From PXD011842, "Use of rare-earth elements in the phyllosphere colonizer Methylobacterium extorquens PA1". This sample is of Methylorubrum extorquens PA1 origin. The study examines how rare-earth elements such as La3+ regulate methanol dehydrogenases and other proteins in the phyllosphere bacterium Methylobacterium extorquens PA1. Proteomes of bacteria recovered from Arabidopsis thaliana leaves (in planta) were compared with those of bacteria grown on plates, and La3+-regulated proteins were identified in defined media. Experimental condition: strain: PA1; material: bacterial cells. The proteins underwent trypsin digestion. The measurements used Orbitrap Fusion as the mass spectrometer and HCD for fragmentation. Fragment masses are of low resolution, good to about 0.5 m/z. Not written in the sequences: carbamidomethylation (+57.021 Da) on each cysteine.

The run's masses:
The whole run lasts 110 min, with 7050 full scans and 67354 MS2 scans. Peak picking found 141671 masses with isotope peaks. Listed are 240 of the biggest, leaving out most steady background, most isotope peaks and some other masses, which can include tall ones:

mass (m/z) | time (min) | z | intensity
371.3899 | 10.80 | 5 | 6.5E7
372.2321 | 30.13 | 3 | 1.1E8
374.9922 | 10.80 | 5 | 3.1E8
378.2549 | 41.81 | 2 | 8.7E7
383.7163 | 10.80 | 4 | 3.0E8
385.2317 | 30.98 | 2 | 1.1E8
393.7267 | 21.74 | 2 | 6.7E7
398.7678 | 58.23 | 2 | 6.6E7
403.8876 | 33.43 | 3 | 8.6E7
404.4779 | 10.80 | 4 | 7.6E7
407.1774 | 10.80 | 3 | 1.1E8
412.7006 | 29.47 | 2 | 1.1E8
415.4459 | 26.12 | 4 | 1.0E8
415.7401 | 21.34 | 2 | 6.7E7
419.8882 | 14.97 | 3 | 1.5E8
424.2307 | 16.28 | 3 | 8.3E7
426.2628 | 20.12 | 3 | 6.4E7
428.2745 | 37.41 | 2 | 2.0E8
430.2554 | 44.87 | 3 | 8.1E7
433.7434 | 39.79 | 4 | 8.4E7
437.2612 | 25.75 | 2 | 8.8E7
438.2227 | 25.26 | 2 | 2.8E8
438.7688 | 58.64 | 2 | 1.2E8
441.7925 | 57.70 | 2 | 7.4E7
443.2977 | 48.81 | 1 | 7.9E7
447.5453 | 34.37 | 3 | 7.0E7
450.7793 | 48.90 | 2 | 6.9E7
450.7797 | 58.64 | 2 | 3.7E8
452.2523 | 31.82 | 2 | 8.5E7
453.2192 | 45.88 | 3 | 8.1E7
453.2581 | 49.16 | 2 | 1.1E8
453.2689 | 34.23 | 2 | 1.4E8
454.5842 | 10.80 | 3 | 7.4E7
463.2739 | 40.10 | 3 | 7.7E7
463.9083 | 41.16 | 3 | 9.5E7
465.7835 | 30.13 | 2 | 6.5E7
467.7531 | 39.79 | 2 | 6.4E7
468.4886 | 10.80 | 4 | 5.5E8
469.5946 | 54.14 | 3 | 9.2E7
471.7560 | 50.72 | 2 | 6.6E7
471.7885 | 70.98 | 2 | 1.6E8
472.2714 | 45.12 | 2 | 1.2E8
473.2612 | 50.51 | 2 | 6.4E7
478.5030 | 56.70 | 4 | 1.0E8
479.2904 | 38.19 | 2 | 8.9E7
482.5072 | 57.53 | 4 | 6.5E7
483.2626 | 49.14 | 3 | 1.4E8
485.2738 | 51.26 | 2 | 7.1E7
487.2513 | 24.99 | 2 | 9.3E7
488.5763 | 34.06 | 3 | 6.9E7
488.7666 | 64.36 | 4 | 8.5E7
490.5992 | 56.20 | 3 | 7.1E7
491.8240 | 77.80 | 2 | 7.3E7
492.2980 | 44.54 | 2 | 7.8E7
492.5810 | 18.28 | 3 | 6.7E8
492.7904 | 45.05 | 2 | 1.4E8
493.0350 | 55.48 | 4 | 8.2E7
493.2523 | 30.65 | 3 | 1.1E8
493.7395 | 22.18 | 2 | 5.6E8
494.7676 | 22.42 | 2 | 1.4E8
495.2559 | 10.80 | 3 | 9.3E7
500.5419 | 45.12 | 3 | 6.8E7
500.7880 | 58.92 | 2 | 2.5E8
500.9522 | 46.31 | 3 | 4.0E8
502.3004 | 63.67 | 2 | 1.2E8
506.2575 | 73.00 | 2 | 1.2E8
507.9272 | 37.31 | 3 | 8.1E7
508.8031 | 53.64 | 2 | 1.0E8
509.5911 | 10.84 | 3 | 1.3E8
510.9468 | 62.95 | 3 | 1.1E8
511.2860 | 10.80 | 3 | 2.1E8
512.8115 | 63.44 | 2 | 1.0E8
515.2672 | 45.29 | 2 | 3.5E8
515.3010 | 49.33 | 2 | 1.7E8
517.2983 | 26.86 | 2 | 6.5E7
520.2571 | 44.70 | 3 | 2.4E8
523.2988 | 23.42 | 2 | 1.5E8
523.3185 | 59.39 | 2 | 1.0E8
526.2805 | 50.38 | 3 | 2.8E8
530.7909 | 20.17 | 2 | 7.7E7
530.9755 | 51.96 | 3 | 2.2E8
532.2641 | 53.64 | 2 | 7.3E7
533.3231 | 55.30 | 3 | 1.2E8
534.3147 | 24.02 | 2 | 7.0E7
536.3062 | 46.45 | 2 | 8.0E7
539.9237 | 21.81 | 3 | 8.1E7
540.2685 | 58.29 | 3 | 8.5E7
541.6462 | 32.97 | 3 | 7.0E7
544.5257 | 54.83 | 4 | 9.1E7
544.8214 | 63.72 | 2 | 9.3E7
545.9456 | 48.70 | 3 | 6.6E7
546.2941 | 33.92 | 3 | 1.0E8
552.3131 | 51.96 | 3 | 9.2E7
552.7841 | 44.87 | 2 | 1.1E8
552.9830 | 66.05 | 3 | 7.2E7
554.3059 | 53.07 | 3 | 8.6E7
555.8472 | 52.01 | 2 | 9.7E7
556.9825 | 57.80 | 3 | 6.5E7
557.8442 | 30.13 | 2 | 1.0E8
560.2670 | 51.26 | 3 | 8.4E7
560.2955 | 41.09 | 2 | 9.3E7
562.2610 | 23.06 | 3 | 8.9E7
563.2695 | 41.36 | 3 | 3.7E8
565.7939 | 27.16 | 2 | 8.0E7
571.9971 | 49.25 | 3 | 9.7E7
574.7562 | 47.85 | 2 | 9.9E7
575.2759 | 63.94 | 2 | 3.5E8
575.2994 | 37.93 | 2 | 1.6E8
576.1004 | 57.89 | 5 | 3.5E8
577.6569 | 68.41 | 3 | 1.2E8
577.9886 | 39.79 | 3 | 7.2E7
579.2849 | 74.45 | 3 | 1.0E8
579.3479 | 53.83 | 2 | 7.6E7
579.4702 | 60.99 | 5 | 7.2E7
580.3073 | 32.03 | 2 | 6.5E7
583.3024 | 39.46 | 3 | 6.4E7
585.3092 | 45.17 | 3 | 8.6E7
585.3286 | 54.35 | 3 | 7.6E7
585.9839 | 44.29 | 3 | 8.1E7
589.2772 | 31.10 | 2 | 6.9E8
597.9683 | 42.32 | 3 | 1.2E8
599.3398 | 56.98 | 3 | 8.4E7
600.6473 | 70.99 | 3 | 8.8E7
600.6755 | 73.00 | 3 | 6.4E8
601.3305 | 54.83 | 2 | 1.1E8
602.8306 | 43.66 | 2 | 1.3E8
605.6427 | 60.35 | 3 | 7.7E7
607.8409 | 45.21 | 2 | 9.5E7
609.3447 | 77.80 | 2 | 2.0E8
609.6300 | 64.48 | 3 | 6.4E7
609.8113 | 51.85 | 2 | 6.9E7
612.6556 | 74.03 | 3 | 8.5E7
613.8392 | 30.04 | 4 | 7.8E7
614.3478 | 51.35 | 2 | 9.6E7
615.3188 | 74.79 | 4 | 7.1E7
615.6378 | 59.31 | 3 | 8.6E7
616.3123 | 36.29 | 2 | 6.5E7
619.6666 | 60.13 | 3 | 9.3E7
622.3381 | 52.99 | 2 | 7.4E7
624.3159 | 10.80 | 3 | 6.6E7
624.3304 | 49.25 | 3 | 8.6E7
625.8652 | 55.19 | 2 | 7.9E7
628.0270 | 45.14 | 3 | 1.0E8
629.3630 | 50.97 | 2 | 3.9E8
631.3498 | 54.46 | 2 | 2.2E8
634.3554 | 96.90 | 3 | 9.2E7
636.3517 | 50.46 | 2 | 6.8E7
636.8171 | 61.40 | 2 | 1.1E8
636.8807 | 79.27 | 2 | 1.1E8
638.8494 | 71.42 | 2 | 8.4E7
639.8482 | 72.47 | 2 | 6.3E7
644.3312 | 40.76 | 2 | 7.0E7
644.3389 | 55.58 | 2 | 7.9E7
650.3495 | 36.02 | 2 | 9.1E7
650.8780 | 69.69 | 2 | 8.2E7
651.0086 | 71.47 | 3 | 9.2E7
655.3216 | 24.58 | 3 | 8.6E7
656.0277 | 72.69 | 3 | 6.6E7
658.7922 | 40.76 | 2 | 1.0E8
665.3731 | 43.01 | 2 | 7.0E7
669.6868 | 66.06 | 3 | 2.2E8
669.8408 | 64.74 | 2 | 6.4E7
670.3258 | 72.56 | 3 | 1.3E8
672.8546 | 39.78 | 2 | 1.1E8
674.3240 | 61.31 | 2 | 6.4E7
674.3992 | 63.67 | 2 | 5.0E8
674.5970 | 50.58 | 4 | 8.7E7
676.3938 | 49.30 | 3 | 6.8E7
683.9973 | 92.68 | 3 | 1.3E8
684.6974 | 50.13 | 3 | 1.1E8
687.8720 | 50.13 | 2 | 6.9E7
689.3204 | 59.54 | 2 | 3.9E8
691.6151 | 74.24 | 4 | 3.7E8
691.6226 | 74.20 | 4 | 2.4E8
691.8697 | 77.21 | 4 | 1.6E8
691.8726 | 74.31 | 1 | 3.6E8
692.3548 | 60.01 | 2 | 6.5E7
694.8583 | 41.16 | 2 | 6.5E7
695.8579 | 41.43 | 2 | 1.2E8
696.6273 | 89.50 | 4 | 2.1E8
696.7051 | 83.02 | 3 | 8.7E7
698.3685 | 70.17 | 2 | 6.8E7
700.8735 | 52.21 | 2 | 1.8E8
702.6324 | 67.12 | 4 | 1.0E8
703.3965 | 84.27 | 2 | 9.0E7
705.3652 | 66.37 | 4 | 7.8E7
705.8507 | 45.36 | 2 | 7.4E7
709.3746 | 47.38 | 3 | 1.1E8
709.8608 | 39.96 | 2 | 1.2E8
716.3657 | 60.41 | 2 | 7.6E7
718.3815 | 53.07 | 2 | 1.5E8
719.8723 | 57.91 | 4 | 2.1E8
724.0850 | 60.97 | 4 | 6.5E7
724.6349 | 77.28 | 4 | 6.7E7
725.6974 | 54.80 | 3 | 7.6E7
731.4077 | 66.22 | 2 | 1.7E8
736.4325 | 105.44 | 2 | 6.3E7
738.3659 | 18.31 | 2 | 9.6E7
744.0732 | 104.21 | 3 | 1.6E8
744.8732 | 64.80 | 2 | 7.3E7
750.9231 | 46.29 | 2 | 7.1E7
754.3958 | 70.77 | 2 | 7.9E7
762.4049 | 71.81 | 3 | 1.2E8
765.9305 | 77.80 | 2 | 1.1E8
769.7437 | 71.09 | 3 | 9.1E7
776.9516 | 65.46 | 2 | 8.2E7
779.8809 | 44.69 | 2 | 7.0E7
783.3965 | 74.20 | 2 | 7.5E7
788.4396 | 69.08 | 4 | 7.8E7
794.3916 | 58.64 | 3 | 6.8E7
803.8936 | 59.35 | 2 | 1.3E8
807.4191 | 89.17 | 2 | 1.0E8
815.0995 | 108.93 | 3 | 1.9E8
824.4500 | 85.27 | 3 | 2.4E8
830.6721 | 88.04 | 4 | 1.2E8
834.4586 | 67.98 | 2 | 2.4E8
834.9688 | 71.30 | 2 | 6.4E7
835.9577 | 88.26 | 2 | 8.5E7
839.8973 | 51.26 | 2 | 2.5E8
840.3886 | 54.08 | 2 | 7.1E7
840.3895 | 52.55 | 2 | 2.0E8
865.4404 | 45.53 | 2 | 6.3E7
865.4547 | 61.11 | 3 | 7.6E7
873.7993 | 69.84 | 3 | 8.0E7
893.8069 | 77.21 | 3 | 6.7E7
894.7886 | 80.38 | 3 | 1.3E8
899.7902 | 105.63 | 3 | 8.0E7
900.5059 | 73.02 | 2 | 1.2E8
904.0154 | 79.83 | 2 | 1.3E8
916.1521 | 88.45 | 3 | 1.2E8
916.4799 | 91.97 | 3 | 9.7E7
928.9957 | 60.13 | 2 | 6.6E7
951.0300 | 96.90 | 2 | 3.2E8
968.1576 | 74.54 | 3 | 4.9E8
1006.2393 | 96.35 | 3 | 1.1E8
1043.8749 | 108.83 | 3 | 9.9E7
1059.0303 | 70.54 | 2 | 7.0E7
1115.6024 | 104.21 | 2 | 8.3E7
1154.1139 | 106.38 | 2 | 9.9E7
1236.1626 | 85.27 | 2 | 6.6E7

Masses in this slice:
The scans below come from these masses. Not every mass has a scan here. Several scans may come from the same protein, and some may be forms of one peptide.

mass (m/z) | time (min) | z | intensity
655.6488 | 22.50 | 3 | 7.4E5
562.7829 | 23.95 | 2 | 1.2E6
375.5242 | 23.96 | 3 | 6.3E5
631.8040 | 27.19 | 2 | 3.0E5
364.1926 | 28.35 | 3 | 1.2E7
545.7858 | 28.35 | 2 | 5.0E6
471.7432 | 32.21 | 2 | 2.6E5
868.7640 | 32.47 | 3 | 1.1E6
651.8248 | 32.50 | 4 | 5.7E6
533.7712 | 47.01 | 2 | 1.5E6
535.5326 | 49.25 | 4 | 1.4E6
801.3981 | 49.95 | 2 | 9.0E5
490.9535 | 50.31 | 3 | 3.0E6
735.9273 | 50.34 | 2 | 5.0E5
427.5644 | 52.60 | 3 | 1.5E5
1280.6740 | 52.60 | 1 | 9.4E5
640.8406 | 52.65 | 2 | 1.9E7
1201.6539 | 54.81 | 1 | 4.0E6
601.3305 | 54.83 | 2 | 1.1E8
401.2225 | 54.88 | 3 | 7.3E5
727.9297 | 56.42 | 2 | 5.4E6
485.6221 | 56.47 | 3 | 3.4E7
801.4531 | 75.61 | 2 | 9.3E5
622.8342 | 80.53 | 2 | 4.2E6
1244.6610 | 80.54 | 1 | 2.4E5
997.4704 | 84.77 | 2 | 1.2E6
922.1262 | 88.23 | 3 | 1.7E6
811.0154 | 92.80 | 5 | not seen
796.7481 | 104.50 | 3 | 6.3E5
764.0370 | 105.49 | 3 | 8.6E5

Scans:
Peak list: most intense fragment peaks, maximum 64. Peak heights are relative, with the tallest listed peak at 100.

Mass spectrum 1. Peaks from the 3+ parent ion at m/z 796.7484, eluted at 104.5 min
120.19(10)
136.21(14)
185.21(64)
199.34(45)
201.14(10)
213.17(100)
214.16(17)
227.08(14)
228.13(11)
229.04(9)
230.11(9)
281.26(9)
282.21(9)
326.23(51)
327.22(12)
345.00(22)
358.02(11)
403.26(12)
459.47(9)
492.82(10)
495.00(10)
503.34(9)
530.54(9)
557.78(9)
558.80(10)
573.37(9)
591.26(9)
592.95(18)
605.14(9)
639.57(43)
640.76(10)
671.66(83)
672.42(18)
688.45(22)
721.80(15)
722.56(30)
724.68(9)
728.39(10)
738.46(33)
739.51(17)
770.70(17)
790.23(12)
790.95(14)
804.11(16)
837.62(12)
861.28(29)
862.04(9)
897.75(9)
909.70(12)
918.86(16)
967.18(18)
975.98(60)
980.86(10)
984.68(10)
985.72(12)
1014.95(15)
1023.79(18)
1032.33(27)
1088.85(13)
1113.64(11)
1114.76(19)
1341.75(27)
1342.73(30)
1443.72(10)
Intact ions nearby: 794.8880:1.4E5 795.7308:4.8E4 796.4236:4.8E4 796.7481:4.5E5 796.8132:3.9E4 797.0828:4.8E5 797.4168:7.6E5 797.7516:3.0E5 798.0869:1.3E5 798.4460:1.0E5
Putative IDs:
#1 VLLLNDDYTPMEFVVHVVER (almost certain)
Fragment annotation: 403.26 (y3), 639.57 (y5), 738.46 (y6), 837.62 (y7), 492.82 (y8^2), 1113.64 (y9), 1341.75 (y11), 671.66 (y11^2), 721.80 (y12^2), 861.28 (y14^2), 918.86 (y15^2), 1032.33 (y17^2), 688.45 (y17^3), 1088.85 (y18^2), 213.17 (b2), 326.23 (b3), 185.21 (a2), 984.68 (y8 or b17-H2O^2), 790.95 (precursor-H2O^3), 120.19 (Imm-F), 136.21 (Imm-Y), 640.76 (y5 isotope), 739.51 (y6 isotope)

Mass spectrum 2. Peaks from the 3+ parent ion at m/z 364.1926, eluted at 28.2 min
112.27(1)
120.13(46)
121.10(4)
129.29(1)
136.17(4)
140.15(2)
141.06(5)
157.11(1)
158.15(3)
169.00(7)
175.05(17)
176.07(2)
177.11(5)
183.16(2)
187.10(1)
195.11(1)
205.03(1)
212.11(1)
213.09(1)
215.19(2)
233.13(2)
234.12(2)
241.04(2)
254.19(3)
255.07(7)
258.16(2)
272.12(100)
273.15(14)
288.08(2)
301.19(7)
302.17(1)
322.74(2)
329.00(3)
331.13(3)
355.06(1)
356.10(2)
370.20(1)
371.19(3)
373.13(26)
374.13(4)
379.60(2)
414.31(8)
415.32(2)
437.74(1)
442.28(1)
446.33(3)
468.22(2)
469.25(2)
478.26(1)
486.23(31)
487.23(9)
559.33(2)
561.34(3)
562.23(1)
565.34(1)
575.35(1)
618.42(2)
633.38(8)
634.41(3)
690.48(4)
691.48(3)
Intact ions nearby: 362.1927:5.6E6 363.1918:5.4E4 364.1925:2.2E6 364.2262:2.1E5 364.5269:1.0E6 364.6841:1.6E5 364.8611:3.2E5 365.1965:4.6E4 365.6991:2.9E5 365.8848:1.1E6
Putative IDs:
#1 EGFLTRDPR (highly likely)
Fragment annotation: 175.05 (y1), 254.19 (y2-H2O), 169.00 (b2-H2O), 272.12 (y2 or y4^2), 120.13 (Imm-F)

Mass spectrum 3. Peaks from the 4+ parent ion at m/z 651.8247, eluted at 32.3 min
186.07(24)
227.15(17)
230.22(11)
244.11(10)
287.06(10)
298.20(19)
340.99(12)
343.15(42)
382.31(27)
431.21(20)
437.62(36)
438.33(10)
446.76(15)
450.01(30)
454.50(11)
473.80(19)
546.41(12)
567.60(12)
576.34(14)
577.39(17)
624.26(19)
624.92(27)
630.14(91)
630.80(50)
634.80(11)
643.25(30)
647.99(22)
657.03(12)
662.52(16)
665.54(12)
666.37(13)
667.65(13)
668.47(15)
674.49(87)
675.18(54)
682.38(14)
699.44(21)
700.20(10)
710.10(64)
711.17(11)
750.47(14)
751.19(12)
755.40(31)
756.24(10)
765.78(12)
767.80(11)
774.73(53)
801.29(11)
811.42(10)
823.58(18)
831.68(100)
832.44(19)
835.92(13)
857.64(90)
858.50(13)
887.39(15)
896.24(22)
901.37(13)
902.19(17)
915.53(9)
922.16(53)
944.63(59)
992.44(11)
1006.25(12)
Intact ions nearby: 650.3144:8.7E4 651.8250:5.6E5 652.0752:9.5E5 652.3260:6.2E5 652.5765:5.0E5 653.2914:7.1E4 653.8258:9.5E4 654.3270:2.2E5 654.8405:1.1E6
Putative IDs:
#1 ANTQTSNPENEAPVHVQKLDAQGR (almost certain)
Fragment annotation: 431.21 (y4), 546.41 (y5), 915.53 (y8), 576.34 (y10^2), 674.49 (y12^2), 710.10 (y13^2), 774.73 (y14^2), 831.68 (y15^2), 896.24 (y16^2), 944.63 (y17^2), 630.14 (y17^3), 186.07 (b2), 287.06 (b3)

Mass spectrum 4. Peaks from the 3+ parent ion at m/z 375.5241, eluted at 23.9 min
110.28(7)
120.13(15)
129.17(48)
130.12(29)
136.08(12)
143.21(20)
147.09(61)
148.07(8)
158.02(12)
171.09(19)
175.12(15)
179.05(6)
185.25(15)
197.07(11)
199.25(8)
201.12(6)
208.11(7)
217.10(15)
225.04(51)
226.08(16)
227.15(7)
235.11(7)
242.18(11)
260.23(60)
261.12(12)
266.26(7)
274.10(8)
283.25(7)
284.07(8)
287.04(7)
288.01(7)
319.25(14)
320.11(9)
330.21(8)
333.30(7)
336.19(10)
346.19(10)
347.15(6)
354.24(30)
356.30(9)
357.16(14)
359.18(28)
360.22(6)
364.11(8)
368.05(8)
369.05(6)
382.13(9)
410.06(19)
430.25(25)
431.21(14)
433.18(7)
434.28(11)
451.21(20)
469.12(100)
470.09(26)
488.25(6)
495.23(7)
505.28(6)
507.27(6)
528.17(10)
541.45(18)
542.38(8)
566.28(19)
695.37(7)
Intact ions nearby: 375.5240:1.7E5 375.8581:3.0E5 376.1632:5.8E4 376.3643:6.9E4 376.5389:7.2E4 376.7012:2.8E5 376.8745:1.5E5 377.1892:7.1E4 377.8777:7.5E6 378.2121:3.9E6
Putative IDs:
#1 SHEDPEAVLK (almost certain)
Fragment annotation: 147.09 (y1), 260.23 (y2), 359.18 (y3), 430.25 (y4), 225.04 (b2), 354.24 (b3), 469.12 (b4), 235.11 (b4^2), 566.28 (b5), 284.07 (b5^2), 695.37 (b6), 433.18 (b8^2), 129.17 (y1-H2O), 242.18 (y2-H2O), 197.07 (a2), 451.21 (y8^2 or b4-H2O), 360.22 (y3 isotope), 470.09 (b4 isotope)

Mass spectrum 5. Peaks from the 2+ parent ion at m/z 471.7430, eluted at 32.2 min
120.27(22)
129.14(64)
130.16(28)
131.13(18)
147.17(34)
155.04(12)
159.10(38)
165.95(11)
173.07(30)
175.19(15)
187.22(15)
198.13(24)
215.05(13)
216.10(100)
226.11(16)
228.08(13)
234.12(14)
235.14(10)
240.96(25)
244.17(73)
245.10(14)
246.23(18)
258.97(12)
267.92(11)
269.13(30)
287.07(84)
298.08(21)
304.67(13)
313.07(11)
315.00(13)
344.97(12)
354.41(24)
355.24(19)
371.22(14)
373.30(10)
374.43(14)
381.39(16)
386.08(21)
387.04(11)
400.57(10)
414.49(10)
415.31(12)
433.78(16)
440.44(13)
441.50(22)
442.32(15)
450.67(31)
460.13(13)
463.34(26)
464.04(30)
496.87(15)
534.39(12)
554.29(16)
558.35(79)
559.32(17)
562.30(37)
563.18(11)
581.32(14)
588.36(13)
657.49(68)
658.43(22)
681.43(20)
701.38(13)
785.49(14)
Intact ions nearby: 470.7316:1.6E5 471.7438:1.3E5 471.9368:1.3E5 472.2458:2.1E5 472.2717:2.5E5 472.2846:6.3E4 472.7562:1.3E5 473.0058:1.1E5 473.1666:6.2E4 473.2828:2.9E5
Putative IDs:
#1 [Carbamyl]-RSFQFSK (about even)
Fragment annotation: 147.17 (y1), 234.12 (y2), 381.39 (y3), 287.07 (b2), 562.30 (b4), 129.14 (y1-H2O), 269.13 (b2-H2O), 120.27 (Imm-F), 563.18 (b4 isotope)

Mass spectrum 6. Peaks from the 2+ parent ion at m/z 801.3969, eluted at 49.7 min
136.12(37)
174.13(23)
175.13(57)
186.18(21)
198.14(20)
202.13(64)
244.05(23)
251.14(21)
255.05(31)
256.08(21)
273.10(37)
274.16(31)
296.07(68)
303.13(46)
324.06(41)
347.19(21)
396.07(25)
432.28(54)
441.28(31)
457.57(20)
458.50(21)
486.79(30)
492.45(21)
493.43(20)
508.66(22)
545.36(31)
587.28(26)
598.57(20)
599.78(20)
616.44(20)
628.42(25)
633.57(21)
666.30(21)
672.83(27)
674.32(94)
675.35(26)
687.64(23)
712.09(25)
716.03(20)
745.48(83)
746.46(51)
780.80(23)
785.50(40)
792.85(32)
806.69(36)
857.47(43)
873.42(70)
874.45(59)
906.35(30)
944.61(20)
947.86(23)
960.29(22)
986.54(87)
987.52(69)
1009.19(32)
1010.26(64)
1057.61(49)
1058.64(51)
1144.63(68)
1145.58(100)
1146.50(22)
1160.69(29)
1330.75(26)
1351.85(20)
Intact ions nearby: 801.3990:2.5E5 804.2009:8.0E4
Putative IDs:
#1 NSAGQSALQAELEGAR (almost certain)
Fragment annotation: 175.13 (y1), 303.13 (y3), 432.28 (y4), 545.36 (y5), 674.32 (y6), 745.48 (y7), 873.42 (y8), 986.54 (y9), 1057.61 (y10), 1144.63 (y11), 202.13 (b2), 273.10 (b3), 616.44 (b7), 857.47 (b9), 255.05 (b3-H2O), 441.28 (b5-NH3), 174.13 (a2), 675.35 (y6 isotope), 746.46 (y7 isotope), 987.52 (y9 isotope)

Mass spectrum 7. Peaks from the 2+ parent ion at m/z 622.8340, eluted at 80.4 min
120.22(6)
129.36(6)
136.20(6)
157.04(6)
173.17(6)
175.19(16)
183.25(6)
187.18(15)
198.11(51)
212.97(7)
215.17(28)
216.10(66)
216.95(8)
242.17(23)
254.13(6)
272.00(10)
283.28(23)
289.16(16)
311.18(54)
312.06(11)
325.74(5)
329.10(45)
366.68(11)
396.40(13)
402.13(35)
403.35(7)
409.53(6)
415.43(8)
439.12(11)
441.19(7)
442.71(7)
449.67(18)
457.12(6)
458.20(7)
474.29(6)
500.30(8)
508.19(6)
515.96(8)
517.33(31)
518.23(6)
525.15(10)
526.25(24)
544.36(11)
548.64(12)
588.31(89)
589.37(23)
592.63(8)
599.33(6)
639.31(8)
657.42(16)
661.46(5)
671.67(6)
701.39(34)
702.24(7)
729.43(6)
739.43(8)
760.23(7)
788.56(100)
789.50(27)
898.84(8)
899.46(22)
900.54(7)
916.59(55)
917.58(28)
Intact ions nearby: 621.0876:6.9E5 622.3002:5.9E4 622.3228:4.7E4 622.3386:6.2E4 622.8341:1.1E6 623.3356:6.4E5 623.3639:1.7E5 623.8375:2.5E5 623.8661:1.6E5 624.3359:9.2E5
Putative IDs:
#1 [Carbamyl]-ATLQSLADLNR (highly likely)
Fragment annotation: 175.19 (y1), 289.16 (y2), 402.13 (y3), 517.33 (y4), 588.31 (y5), 701.39 (y6), 788.56 (y7), 916.59 (y8), 216.10 (b2), 329.10 (b3), 457.12 (b4), 544.36 (b5), 657.42 (b6), 157.04 (y1-H2O), 500.30 (y4-NH3), 899.46 (y8-NH3), 198.11 (b2-H2O), 311.18 (b3-H2O), 439.12 (b4-H2O), 526.25 (b5-H2O), 639.31 (b6-H2O), 518.23 (y4 isotope), 589.37 (y5 isotope), 702.24 (y6 isotope), 789.50 (y7 isotope), 900.54 (y8-NH3 isotope), 917.58 (y8 isotope)

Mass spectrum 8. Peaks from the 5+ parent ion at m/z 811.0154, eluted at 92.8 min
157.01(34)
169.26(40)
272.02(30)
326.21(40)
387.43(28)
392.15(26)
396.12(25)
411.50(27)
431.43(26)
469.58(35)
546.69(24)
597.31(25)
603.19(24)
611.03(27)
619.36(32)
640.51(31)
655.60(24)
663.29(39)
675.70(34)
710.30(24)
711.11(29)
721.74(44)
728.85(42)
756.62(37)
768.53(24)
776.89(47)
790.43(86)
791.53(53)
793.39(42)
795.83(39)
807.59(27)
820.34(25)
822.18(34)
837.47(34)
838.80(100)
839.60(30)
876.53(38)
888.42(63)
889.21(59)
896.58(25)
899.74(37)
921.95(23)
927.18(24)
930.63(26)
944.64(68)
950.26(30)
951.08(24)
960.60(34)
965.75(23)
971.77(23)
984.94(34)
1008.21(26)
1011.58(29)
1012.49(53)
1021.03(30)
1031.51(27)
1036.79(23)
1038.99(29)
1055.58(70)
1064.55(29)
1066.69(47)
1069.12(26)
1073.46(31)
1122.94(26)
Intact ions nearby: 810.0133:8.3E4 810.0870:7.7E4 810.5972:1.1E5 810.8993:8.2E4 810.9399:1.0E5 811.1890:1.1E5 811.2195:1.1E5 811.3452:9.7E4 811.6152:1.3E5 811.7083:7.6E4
Putative IDs:
#1 AIVHALNAVAAPVAFVEVESDKGHDAFLLDEPAMFSAAK (less likely)
Fragment annotation: 822.18 (y8), 1066.69 (y10), 793.39 (y22^3), 790.43 (b8), 396.12 (b8^2), 960.60 (b10), 1031.51 (b11), 837.47 (b17^2), 157.01 (a2), 807.59 (precursor-H2O^5), 791.53 (b8 isotope)

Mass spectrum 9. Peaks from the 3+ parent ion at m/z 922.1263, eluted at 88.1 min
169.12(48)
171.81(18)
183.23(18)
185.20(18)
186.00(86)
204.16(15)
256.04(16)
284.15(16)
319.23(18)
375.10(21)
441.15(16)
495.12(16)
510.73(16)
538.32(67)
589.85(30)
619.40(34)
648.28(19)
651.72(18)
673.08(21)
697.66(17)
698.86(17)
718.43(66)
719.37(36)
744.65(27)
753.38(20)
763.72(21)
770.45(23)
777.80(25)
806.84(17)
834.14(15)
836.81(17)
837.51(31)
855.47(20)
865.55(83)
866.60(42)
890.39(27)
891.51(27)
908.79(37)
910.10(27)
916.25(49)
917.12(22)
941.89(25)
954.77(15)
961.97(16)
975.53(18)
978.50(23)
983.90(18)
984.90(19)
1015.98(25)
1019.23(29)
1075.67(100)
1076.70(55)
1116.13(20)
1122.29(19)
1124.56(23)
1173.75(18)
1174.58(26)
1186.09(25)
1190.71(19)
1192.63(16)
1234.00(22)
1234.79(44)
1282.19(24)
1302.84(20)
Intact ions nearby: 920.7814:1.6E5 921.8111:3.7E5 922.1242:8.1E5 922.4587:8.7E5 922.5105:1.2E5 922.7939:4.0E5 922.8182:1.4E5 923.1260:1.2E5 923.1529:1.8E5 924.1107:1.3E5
Putative IDs:
#1 GQLGLNGHLPWEGNTDPLFVEDVTR (almost certain)
Fragment annotation: 619.40 (y5), 718.43 (y6), 865.55 (y7), 978.50 (y8), 1075.67 (y9), 538.32 (y9^2), 1190.71 (y10), 1234.00 (y22^2), 1173.75 (b11), 1302.84 (b12), 169.12 (b2-NH3), 916.25 (precursor-H2O^3), 719.37 (y6 isotope), 866.60 (y7 isotope), 1076.70 (y9 isotope)

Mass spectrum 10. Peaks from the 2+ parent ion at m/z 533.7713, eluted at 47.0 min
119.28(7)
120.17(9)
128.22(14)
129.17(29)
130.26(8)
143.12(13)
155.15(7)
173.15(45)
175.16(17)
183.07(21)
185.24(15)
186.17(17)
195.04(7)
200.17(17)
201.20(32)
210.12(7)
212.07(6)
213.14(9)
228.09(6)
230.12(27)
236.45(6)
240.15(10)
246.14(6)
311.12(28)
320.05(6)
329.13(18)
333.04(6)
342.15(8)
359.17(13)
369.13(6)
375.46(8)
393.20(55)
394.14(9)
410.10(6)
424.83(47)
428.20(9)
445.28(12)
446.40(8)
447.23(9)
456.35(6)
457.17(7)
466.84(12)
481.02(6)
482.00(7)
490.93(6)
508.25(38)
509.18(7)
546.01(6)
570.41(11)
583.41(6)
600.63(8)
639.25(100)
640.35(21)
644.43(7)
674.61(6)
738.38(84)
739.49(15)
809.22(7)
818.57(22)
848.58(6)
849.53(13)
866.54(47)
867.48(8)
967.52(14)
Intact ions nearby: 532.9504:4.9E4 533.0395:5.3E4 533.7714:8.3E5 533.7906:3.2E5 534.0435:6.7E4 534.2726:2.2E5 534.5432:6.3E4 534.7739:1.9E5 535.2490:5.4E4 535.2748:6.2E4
Putative IDs:
#1 VTQVMDFAR (almost certain)
Fragment annotation: 175.16 (y1), 246.14 (y2), 393.20 (y3), 508.25 (y4), 639.25 (y5), 738.38 (y6), 866.54 (y7), 967.52 (y8), 201.20 (b2), 329.13 (b3), 428.20 (b4), 228.09 (y2-H2O), 424.83 (y7-H2O^2), 183.07 (b2-H2O), 173.15 (a2), 311.12 (b3-H2O or y5-H2O^2), 120.17 (Imm-F), 394.14 (y3 isotope), 509.18 (y4 isotope), 640.35 (y5 isotope), 739.49 (y6 isotope), 867.48 (y7 isotope)

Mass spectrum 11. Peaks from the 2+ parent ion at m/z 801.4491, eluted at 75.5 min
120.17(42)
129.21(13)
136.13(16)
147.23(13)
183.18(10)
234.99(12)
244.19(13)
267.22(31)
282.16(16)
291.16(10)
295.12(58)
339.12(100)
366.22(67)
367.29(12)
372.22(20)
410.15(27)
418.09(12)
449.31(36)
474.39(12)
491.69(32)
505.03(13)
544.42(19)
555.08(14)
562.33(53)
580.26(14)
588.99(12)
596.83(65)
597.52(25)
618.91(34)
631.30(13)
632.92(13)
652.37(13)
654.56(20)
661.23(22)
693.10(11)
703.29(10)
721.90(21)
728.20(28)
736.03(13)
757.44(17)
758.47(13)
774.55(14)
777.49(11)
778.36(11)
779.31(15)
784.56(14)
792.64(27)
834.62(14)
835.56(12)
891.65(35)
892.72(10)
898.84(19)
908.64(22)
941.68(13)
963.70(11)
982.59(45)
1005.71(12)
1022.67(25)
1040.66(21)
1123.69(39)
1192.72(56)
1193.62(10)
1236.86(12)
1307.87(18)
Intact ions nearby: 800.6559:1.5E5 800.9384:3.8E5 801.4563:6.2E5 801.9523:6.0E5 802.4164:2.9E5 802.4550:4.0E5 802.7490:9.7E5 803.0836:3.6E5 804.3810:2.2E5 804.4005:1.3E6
Putative IDs:
#1 FFALTMGHVLIAGPK (almost certain)
Fragment annotation: 147.23 (y1), 244.19 (y2), 372.22 (y4), 834.62 (y8), 418.09 (y8^2), 891.65 (y9), 1022.67 (y10), 1123.69 (y11), 1236.86 (y12), 618.91 (y12^2), 1307.87 (y13), 654.56 (y13^2), 728.20 (y14^2), 295.12 (b2), 366.22 (b3), 580.26 (b5), 129.21 (y1-H2O), 267.22 (a2), 562.33 (b5-H2O or y11^2), 792.64 (precursor-H2O^2), 367.29 (b3 isotope), 892.72 (y9 isotope)

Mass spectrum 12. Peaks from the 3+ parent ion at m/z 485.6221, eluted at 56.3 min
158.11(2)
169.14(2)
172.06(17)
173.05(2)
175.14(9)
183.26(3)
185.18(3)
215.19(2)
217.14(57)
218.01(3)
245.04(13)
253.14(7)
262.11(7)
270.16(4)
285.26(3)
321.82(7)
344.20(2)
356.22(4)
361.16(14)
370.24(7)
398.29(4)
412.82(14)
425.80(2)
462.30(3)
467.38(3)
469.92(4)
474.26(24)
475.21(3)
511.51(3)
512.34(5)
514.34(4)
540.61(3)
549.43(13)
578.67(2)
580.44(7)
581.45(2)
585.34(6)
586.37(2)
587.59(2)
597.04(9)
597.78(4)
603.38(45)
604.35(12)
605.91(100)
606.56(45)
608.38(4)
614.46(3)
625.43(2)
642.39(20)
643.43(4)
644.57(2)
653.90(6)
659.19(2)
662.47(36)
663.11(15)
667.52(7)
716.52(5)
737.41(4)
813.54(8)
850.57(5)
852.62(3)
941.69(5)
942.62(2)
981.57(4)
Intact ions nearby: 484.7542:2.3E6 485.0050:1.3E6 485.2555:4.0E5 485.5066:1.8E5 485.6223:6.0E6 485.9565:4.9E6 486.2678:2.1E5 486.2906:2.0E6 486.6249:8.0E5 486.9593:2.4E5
Putative IDs:
#1 MILRQPLEIVSR (almost certain)
Fragment annotation: 175.14 (y1), 262.11 (y2), 361.16 (y3), 474.26 (y4), 603.38 (y5), 716.52 (y6), 813.54 (y7), 549.43 (y9^2), 605.91 (y10^2), 662.47 (y11^2), 245.04 (b2), 514.34 (b4), 642.39 (b5), 370.24 (b6^2), 852.62 (b7), 981.57 (b8), 158.11 (y1-NH3), 344.20 (y3-NH3), 585.34 (y5-H2O), 597.04 (y10-H2O^2), 217.14 (a2), 475.21 (y4 isotope), 604.35 (y5 isotope), 643.43 (b5 isotope)

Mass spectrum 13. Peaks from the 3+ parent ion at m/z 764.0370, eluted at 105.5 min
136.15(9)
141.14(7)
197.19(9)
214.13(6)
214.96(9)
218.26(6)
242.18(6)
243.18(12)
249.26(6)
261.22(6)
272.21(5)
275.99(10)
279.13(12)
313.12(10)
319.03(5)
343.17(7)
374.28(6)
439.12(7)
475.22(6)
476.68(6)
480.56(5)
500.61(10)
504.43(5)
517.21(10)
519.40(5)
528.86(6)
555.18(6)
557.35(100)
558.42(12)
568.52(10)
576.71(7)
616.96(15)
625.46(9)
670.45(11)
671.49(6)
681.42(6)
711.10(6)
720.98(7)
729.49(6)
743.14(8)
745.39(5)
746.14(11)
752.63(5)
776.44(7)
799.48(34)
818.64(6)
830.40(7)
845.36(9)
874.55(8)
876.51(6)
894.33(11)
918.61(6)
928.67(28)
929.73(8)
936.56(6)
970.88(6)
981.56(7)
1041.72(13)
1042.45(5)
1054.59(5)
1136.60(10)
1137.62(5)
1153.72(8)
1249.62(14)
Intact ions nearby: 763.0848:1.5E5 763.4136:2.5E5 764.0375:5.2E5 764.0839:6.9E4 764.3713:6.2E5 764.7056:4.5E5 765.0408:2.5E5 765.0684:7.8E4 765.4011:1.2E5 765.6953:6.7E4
Putative IDs: none found

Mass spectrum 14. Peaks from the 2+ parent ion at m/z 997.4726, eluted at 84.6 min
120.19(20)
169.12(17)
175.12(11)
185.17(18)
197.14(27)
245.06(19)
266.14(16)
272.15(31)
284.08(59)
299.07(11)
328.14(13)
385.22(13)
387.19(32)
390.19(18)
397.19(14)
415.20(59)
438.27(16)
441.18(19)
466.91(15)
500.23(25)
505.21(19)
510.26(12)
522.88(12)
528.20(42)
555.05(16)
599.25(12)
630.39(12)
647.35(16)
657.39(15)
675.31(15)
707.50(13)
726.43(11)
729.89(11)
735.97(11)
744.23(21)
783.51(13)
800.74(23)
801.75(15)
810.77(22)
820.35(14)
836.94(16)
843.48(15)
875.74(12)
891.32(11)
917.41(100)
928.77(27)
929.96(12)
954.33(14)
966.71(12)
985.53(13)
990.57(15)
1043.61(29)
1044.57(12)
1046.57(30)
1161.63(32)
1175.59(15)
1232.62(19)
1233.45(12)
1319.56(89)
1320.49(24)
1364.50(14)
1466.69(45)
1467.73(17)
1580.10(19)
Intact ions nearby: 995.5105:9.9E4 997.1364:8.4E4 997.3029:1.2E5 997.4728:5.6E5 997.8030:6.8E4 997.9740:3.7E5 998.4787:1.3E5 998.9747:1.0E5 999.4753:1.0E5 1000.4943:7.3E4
Putative IDs:
#1 SPVMLFSADEPLAMDSGAR (almost certain)
Fragment annotation: 175.12 (y1), 390.19 (y4), 505.21 (y5), 707.50 (y7), 820.35 (y8), 917.41 (y9), 1046.57 (y10), 1161.63 (y11), 1232.62 (y12), 1319.56 (y13), 1466.69 (y14), 185.17 (b2), 284.08 (b3), 415.20 (b4), 528.20 (b5), 675.31 (b6), 266.14 (b3-H2O), 397.19 (b4-H2O), 510.26 (b5-H2O), 657.39 (b6-H2O), 744.23 (b7-H2O), 387.19 (a4), 500.23 (a5), 647.35 (a6), 120.19 (Imm-F), 1233.45 (y12 isotope), 1320.49 (y13 isotope), 1467.73 (y14 isotope)

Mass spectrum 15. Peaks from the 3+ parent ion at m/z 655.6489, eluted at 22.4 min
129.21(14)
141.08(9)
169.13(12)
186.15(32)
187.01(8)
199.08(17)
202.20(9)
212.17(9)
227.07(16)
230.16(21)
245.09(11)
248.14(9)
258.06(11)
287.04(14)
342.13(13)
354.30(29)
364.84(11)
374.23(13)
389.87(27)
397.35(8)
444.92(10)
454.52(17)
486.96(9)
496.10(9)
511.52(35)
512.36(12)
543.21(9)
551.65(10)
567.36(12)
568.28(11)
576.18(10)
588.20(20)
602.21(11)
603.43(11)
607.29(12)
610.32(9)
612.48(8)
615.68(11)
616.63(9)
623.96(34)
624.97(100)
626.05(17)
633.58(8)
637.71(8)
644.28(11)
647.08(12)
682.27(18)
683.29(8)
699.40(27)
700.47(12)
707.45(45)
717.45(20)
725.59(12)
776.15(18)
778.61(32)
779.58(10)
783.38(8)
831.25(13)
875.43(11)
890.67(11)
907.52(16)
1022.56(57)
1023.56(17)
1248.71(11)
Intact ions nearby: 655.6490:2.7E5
Relative to scan 3, this peptide measures about 639.34 Da lighter. The peaks in common include scan 3's b2 and b3. Moved by the same mass, divided by the ion's charge: that scan's y16^2 to 576.18 (y10^2 here), y17^2 to 624.97 (y11^2 here).
Putative IDs:
#1 ANTQTSNPEN[Deamidated]EAPVHVQK (almost certain)
Fragment annotation: 374.23 (y3), 610.32 (y5), 707.45 (y6), 354.30 (y6^2), 778.61 (y7), 389.87 (y7^2), 907.52 (y8), 454.52 (y8^2), 1022.56 (y9), 576.18 (y10^2), 1248.71 (y11), 624.97 (y11^2), 725.59 (y13^2), 776.15 (y14^2), 890.67 (y16^2), 186.15 (b2), 287.04 (b3), 603.43 (b6), 169.13 (b2-NH3), 699.40 (b7-H2O), 511.52 (y4 or y9^2), 700.47 (b7-H2O isotope), 779.58 (y7 isotope), 1023.56 (y9 isotope)

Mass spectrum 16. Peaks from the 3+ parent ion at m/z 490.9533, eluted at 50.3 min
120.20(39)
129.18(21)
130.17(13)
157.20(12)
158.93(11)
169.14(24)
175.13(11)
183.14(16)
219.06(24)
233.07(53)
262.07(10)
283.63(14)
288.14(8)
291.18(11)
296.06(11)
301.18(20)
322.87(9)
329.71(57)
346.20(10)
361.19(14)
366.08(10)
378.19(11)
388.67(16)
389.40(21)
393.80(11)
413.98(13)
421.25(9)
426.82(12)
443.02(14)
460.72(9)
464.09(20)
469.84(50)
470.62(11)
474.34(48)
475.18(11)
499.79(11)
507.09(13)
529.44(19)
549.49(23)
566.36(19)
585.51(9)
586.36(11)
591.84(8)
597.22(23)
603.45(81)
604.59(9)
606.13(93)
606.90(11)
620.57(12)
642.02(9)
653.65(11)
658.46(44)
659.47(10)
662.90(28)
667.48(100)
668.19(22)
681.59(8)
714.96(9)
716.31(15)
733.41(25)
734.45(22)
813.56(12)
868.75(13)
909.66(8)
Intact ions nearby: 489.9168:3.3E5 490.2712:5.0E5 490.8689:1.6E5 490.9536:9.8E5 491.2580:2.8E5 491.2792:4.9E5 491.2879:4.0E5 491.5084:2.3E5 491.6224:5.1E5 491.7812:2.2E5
Against scan 12, this peptide measures about 15.99 Da heavier. Shared peaks include that scan's y2, y3, y4, y5, y6, y7, y9^2 and y10^2. Shifted by that mass, divided by the ion's charge: that scan's b5 to 658.46, b6^2 to 378.19, b7 to 868.75.
Putative IDs:
#1 M[Oxidation]ILRQPLEIVSR (almost certain)
Fragment annotation: 175.13 (y1), 262.07 (y2), 361.19 (y3), 474.34 (y4), 603.45 (y5), 716.31 (y6), 813.56 (y7), 549.49 (y9^2), 606.13 (y10^2), 658.46 (b5), 329.71 (b5^2), 378.19 (b6^2), 868.75 (b7), 157.20 (y1-H2O), 586.36 (y5-NH3), 120.20 (a1), 233.07 (a2), 346.20 (a3), 475.18 (y4 isotope), 604.59 (y5 isotope), 659.47 (b5 isotope)

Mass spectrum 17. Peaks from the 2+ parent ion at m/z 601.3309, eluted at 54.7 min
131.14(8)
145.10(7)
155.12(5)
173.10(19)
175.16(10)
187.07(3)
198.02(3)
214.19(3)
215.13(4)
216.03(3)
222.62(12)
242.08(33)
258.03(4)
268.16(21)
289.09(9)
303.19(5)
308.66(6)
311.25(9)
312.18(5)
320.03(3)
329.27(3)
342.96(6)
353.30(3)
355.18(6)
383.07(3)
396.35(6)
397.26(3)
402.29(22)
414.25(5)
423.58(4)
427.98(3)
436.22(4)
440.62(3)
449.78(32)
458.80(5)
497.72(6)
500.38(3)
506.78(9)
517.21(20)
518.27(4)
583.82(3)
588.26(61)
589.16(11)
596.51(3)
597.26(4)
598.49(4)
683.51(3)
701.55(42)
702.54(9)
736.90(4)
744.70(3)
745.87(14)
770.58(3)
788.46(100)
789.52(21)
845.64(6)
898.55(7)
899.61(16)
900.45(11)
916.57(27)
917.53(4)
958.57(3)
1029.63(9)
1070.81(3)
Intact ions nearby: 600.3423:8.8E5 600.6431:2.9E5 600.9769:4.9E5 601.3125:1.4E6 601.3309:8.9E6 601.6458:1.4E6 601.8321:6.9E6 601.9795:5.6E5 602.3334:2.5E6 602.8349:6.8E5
Against scan 7, the neutral mass is about 43.01 Da lighter. Shared peaks include scan 7's y1, y2, y3, y4, y5, y6, y7 and y8. Moved by the same mass: scan 7's b2 to 173.10, b4 to 414.25.
Putative IDs:
#1 ATLQSLADLNR (almost certain)
Fragment annotation: 175.16 (y1), 289.09 (y2), 402.29 (y3), 517.21 (y4), 588.26 (y5), 701.55 (y6), 788.46 (y7), 916.57 (y8), 458.80 (y8^2), 1029.63 (y9), 173.10 (b2), 414.25 (b4), 500.38 (y4-NH3), 683.51 (y6-H2O), 898.55 (y8-H2O), 449.78 (y8-H2O^2), 155.12 (b2-H2O), 268.16 (b3-H2O), 396.35 (b4-H2O), 596.51 (b6-H2O), 597.26 (b6-NH3), 145.10 (a2), 518.27 (y4 isotope), 589.16 (y5 isotope), 702.54 (y6 isotope), 789.52 (y7 isotope), 917.53 (y8 isotope)

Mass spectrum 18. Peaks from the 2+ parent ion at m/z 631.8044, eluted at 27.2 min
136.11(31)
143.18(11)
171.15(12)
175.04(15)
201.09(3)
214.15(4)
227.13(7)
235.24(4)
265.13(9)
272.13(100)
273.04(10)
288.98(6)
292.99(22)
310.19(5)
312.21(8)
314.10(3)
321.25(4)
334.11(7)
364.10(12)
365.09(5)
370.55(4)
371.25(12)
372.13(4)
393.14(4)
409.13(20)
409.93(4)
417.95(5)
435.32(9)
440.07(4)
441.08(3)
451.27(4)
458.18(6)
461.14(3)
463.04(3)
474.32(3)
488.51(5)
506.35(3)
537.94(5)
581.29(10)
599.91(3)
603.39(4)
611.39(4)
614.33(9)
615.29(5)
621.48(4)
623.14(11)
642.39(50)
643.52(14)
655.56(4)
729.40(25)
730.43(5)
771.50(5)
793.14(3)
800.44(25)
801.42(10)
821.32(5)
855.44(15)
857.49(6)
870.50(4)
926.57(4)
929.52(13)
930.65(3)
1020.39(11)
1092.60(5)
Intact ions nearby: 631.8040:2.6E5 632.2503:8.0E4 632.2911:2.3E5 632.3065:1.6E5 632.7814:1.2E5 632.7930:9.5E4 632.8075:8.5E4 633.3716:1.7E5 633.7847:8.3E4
Putative IDs:
#1 AVYEASPASDPR (almost certain)
Fragment annotation: 175.04 (y1), 272.13 (y2), 474.32 (y4), 642.39 (y6), 729.40 (y7), 800.44 (y8), 929.52 (y9), 1092.60 (y10), 171.15 (b2), 334.11 (b3), 603.39 (b6-H2O), 771.50 (b8-H2O), 143.18 (a2), 435.32 (a4), 506.35 (a5), 623.14 (precursor-H2O^2), 136.11 (Imm-Y), 643.52 (y6 isotope), 730.43 (y7 isotope), 801.42 (y8 isotope), 930.65 (y9 isotope)

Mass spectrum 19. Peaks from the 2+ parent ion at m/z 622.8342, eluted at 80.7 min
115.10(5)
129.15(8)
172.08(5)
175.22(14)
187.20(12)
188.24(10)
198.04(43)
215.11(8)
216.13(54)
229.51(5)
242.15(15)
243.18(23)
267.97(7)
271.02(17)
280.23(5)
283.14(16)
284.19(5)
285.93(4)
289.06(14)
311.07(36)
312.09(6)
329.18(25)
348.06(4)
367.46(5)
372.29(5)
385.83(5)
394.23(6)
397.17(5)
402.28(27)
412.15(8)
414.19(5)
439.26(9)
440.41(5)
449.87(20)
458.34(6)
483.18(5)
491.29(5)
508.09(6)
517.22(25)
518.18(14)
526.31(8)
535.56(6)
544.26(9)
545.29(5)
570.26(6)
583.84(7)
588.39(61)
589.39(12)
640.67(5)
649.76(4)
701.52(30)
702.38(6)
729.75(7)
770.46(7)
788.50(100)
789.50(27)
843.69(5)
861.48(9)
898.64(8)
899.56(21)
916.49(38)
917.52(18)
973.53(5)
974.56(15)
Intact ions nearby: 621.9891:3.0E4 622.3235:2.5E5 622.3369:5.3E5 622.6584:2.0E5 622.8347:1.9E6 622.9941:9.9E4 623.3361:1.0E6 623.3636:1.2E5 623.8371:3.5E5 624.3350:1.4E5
The same precursor as scan 7 and at about the same time. Recurring here: scan 7's y1, y2, y3, y4, y5, y6, y7 and y8.
Putative IDs:
#1 [Carbamyl]-ATLQSLADLNR (highly likely)
Fragment annotation: 175.22 (y1), 289.06 (y2), 402.28 (y3), 517.22 (y4), 588.39 (y5), 701.52 (y6), 788.50 (y7), 916.49 (y8), 115.10 (b1), 216.13 (b2), 329.18 (b3), 544.26 (b5), 570.26 (y5-H2O), 770.46 (y7-H2O), 899.56 (y8-NH3), 449.87 (y8-H2O^2), 198.04 (b2-H2O), 311.07 (b3-H2O), 439.26 (b4-H2O), 526.31 (b5-H2O), 589.39 (y5 isotope), 702.38 (y6 isotope), 789.50 (y7 isotope), 917.52 (y8 isotope)

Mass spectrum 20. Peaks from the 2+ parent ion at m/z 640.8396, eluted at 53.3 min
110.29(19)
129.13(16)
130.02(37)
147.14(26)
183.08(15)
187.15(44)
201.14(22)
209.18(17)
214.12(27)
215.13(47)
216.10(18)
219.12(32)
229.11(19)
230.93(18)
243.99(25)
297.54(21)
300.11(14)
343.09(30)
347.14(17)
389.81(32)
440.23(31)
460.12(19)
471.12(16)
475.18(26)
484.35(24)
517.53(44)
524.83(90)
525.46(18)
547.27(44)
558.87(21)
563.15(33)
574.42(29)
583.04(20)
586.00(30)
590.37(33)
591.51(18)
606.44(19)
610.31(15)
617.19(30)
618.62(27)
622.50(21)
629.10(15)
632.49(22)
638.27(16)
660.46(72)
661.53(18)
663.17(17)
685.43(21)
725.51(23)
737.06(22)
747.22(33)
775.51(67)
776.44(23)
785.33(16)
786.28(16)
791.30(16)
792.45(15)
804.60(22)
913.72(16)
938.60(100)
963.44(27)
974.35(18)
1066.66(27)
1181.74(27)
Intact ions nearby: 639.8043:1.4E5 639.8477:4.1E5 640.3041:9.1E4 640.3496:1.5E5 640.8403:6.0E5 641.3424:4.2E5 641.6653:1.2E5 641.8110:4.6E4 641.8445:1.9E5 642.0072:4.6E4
Putative IDs:
#1 VDQYDITVTVK (almost certain)
Fragment annotation: 147.14 (y1), 347.14 (y3), 547.27 (y5), 660.46 (y6), 775.51 (y7), 938.60 (y8), 1066.66 (y9), 1181.74 (y10), 215.13 (b2), 343.09 (b3), 129.13 (y1-H2O), 187.15 (a2), 661.53 (y6 isotope), 776.44 (y7 isotope)

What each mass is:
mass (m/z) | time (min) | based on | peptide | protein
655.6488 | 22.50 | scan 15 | ANTQTSNPEN[Deamidated]EAPVHVQK | rpsI
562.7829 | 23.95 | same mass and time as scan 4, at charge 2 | SHEDPEAVLK | dmrA
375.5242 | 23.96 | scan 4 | SHEDPEAVLK | dmrA
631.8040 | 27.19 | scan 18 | AVYEASPASDPR | metXA
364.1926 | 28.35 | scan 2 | EGFLTRDPR | rpsI
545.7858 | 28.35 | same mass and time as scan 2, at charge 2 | EGFLTRDPR | rpsI
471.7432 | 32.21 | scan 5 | [Carbamyl]-RSFQFSK (only a guess) | rpsI, if the peptide is right
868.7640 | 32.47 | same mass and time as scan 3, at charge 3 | ANTQTSNPENEAPVHVQKLDAQGR | rpsI
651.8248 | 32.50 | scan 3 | ANTQTSNPENEAPVHVQKLDAQGR | rpsI
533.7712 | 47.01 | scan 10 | VTQVMDFAR | clpS
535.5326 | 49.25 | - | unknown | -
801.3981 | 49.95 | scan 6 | NSAGQSALQAELEGAR | DUF4148 domain-containing protein (A0AAX3WC96)
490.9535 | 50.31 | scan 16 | M[Oxidation]ILRQPLEIVSR | rpsI
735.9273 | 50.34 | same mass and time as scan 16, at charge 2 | M[Oxidation]ILRQPLEIVSR | rpsI
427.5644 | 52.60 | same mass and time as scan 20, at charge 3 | VDQYDITVTVK | rpsI
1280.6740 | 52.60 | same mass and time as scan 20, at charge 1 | VDQYDITVTVK | rpsI
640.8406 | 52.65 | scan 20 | VDQYDITVTVK | rpsI
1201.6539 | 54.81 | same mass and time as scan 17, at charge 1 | ATLQSLADLNR | rpsI
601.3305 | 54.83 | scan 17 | ATLQSLADLNR | rpsI
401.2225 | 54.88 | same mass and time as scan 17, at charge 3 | ATLQSLADLNR | rpsI
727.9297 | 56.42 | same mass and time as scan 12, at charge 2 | MILRQPLEIVSR | rpsI
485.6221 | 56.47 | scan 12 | MILRQPLEIVSR | rpsI
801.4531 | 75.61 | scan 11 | FFALTMGHVLIAGPK | dmrA
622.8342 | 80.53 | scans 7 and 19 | [Carbamyl]-ATLQSLADLNR | rpsI
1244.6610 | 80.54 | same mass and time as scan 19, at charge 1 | [Carbamyl]-ATLQSLADLNR | rpsI
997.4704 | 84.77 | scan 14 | SPVMLFSADEPLAMDSGAR | metXA
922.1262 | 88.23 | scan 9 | GQLGLNGHLPWEGNTDPLFVEDVTR | dmrA
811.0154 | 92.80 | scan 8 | AIVHALNAVAAPVAFVEVESDKGHDAFLLDEPAMFSAAK (only a guess) | metXA, if the peptide is right
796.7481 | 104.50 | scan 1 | VLLLNDDYTPMEFVVHVVER | clpS
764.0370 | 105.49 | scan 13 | unknown | -

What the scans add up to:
- Scans 1 and 10: 2 peptides of ATP-dependent Clp protease adapter protein ClpS (clpS, A0A1S1P5P5, Methylorubrum extorquens). These scans cover residues 55-74 and 110-118 of its 131 residues.
- Scans 2, 3, 7, 12, 15, 16, 17, 19 and 20: 6 peptides of Small ribosomal subunit protein uS9 (rpsI, A9W606, Methylorubrum extorquens). These scans cover residues 2-36, 77-99 and 132-140 of its 161 residues. Scan 5 may belong here too.
- Scans 4, 9 and 11: 3 peptides of Diacylglycerol kinase (dmrA, A0A1S1P1D0, Methylorubrum extorquens). These scans cover residues 14-53 and 73-82 of its 135 residues.
- Scans 14 and 18: 2 peptides of Homoserine O-acetyltransferase (metXA, A0AAX3WJT8, Methylorubrum extorquens). These scans cover residues 24-54 of its 405 residues. Scan 8 may belong here too.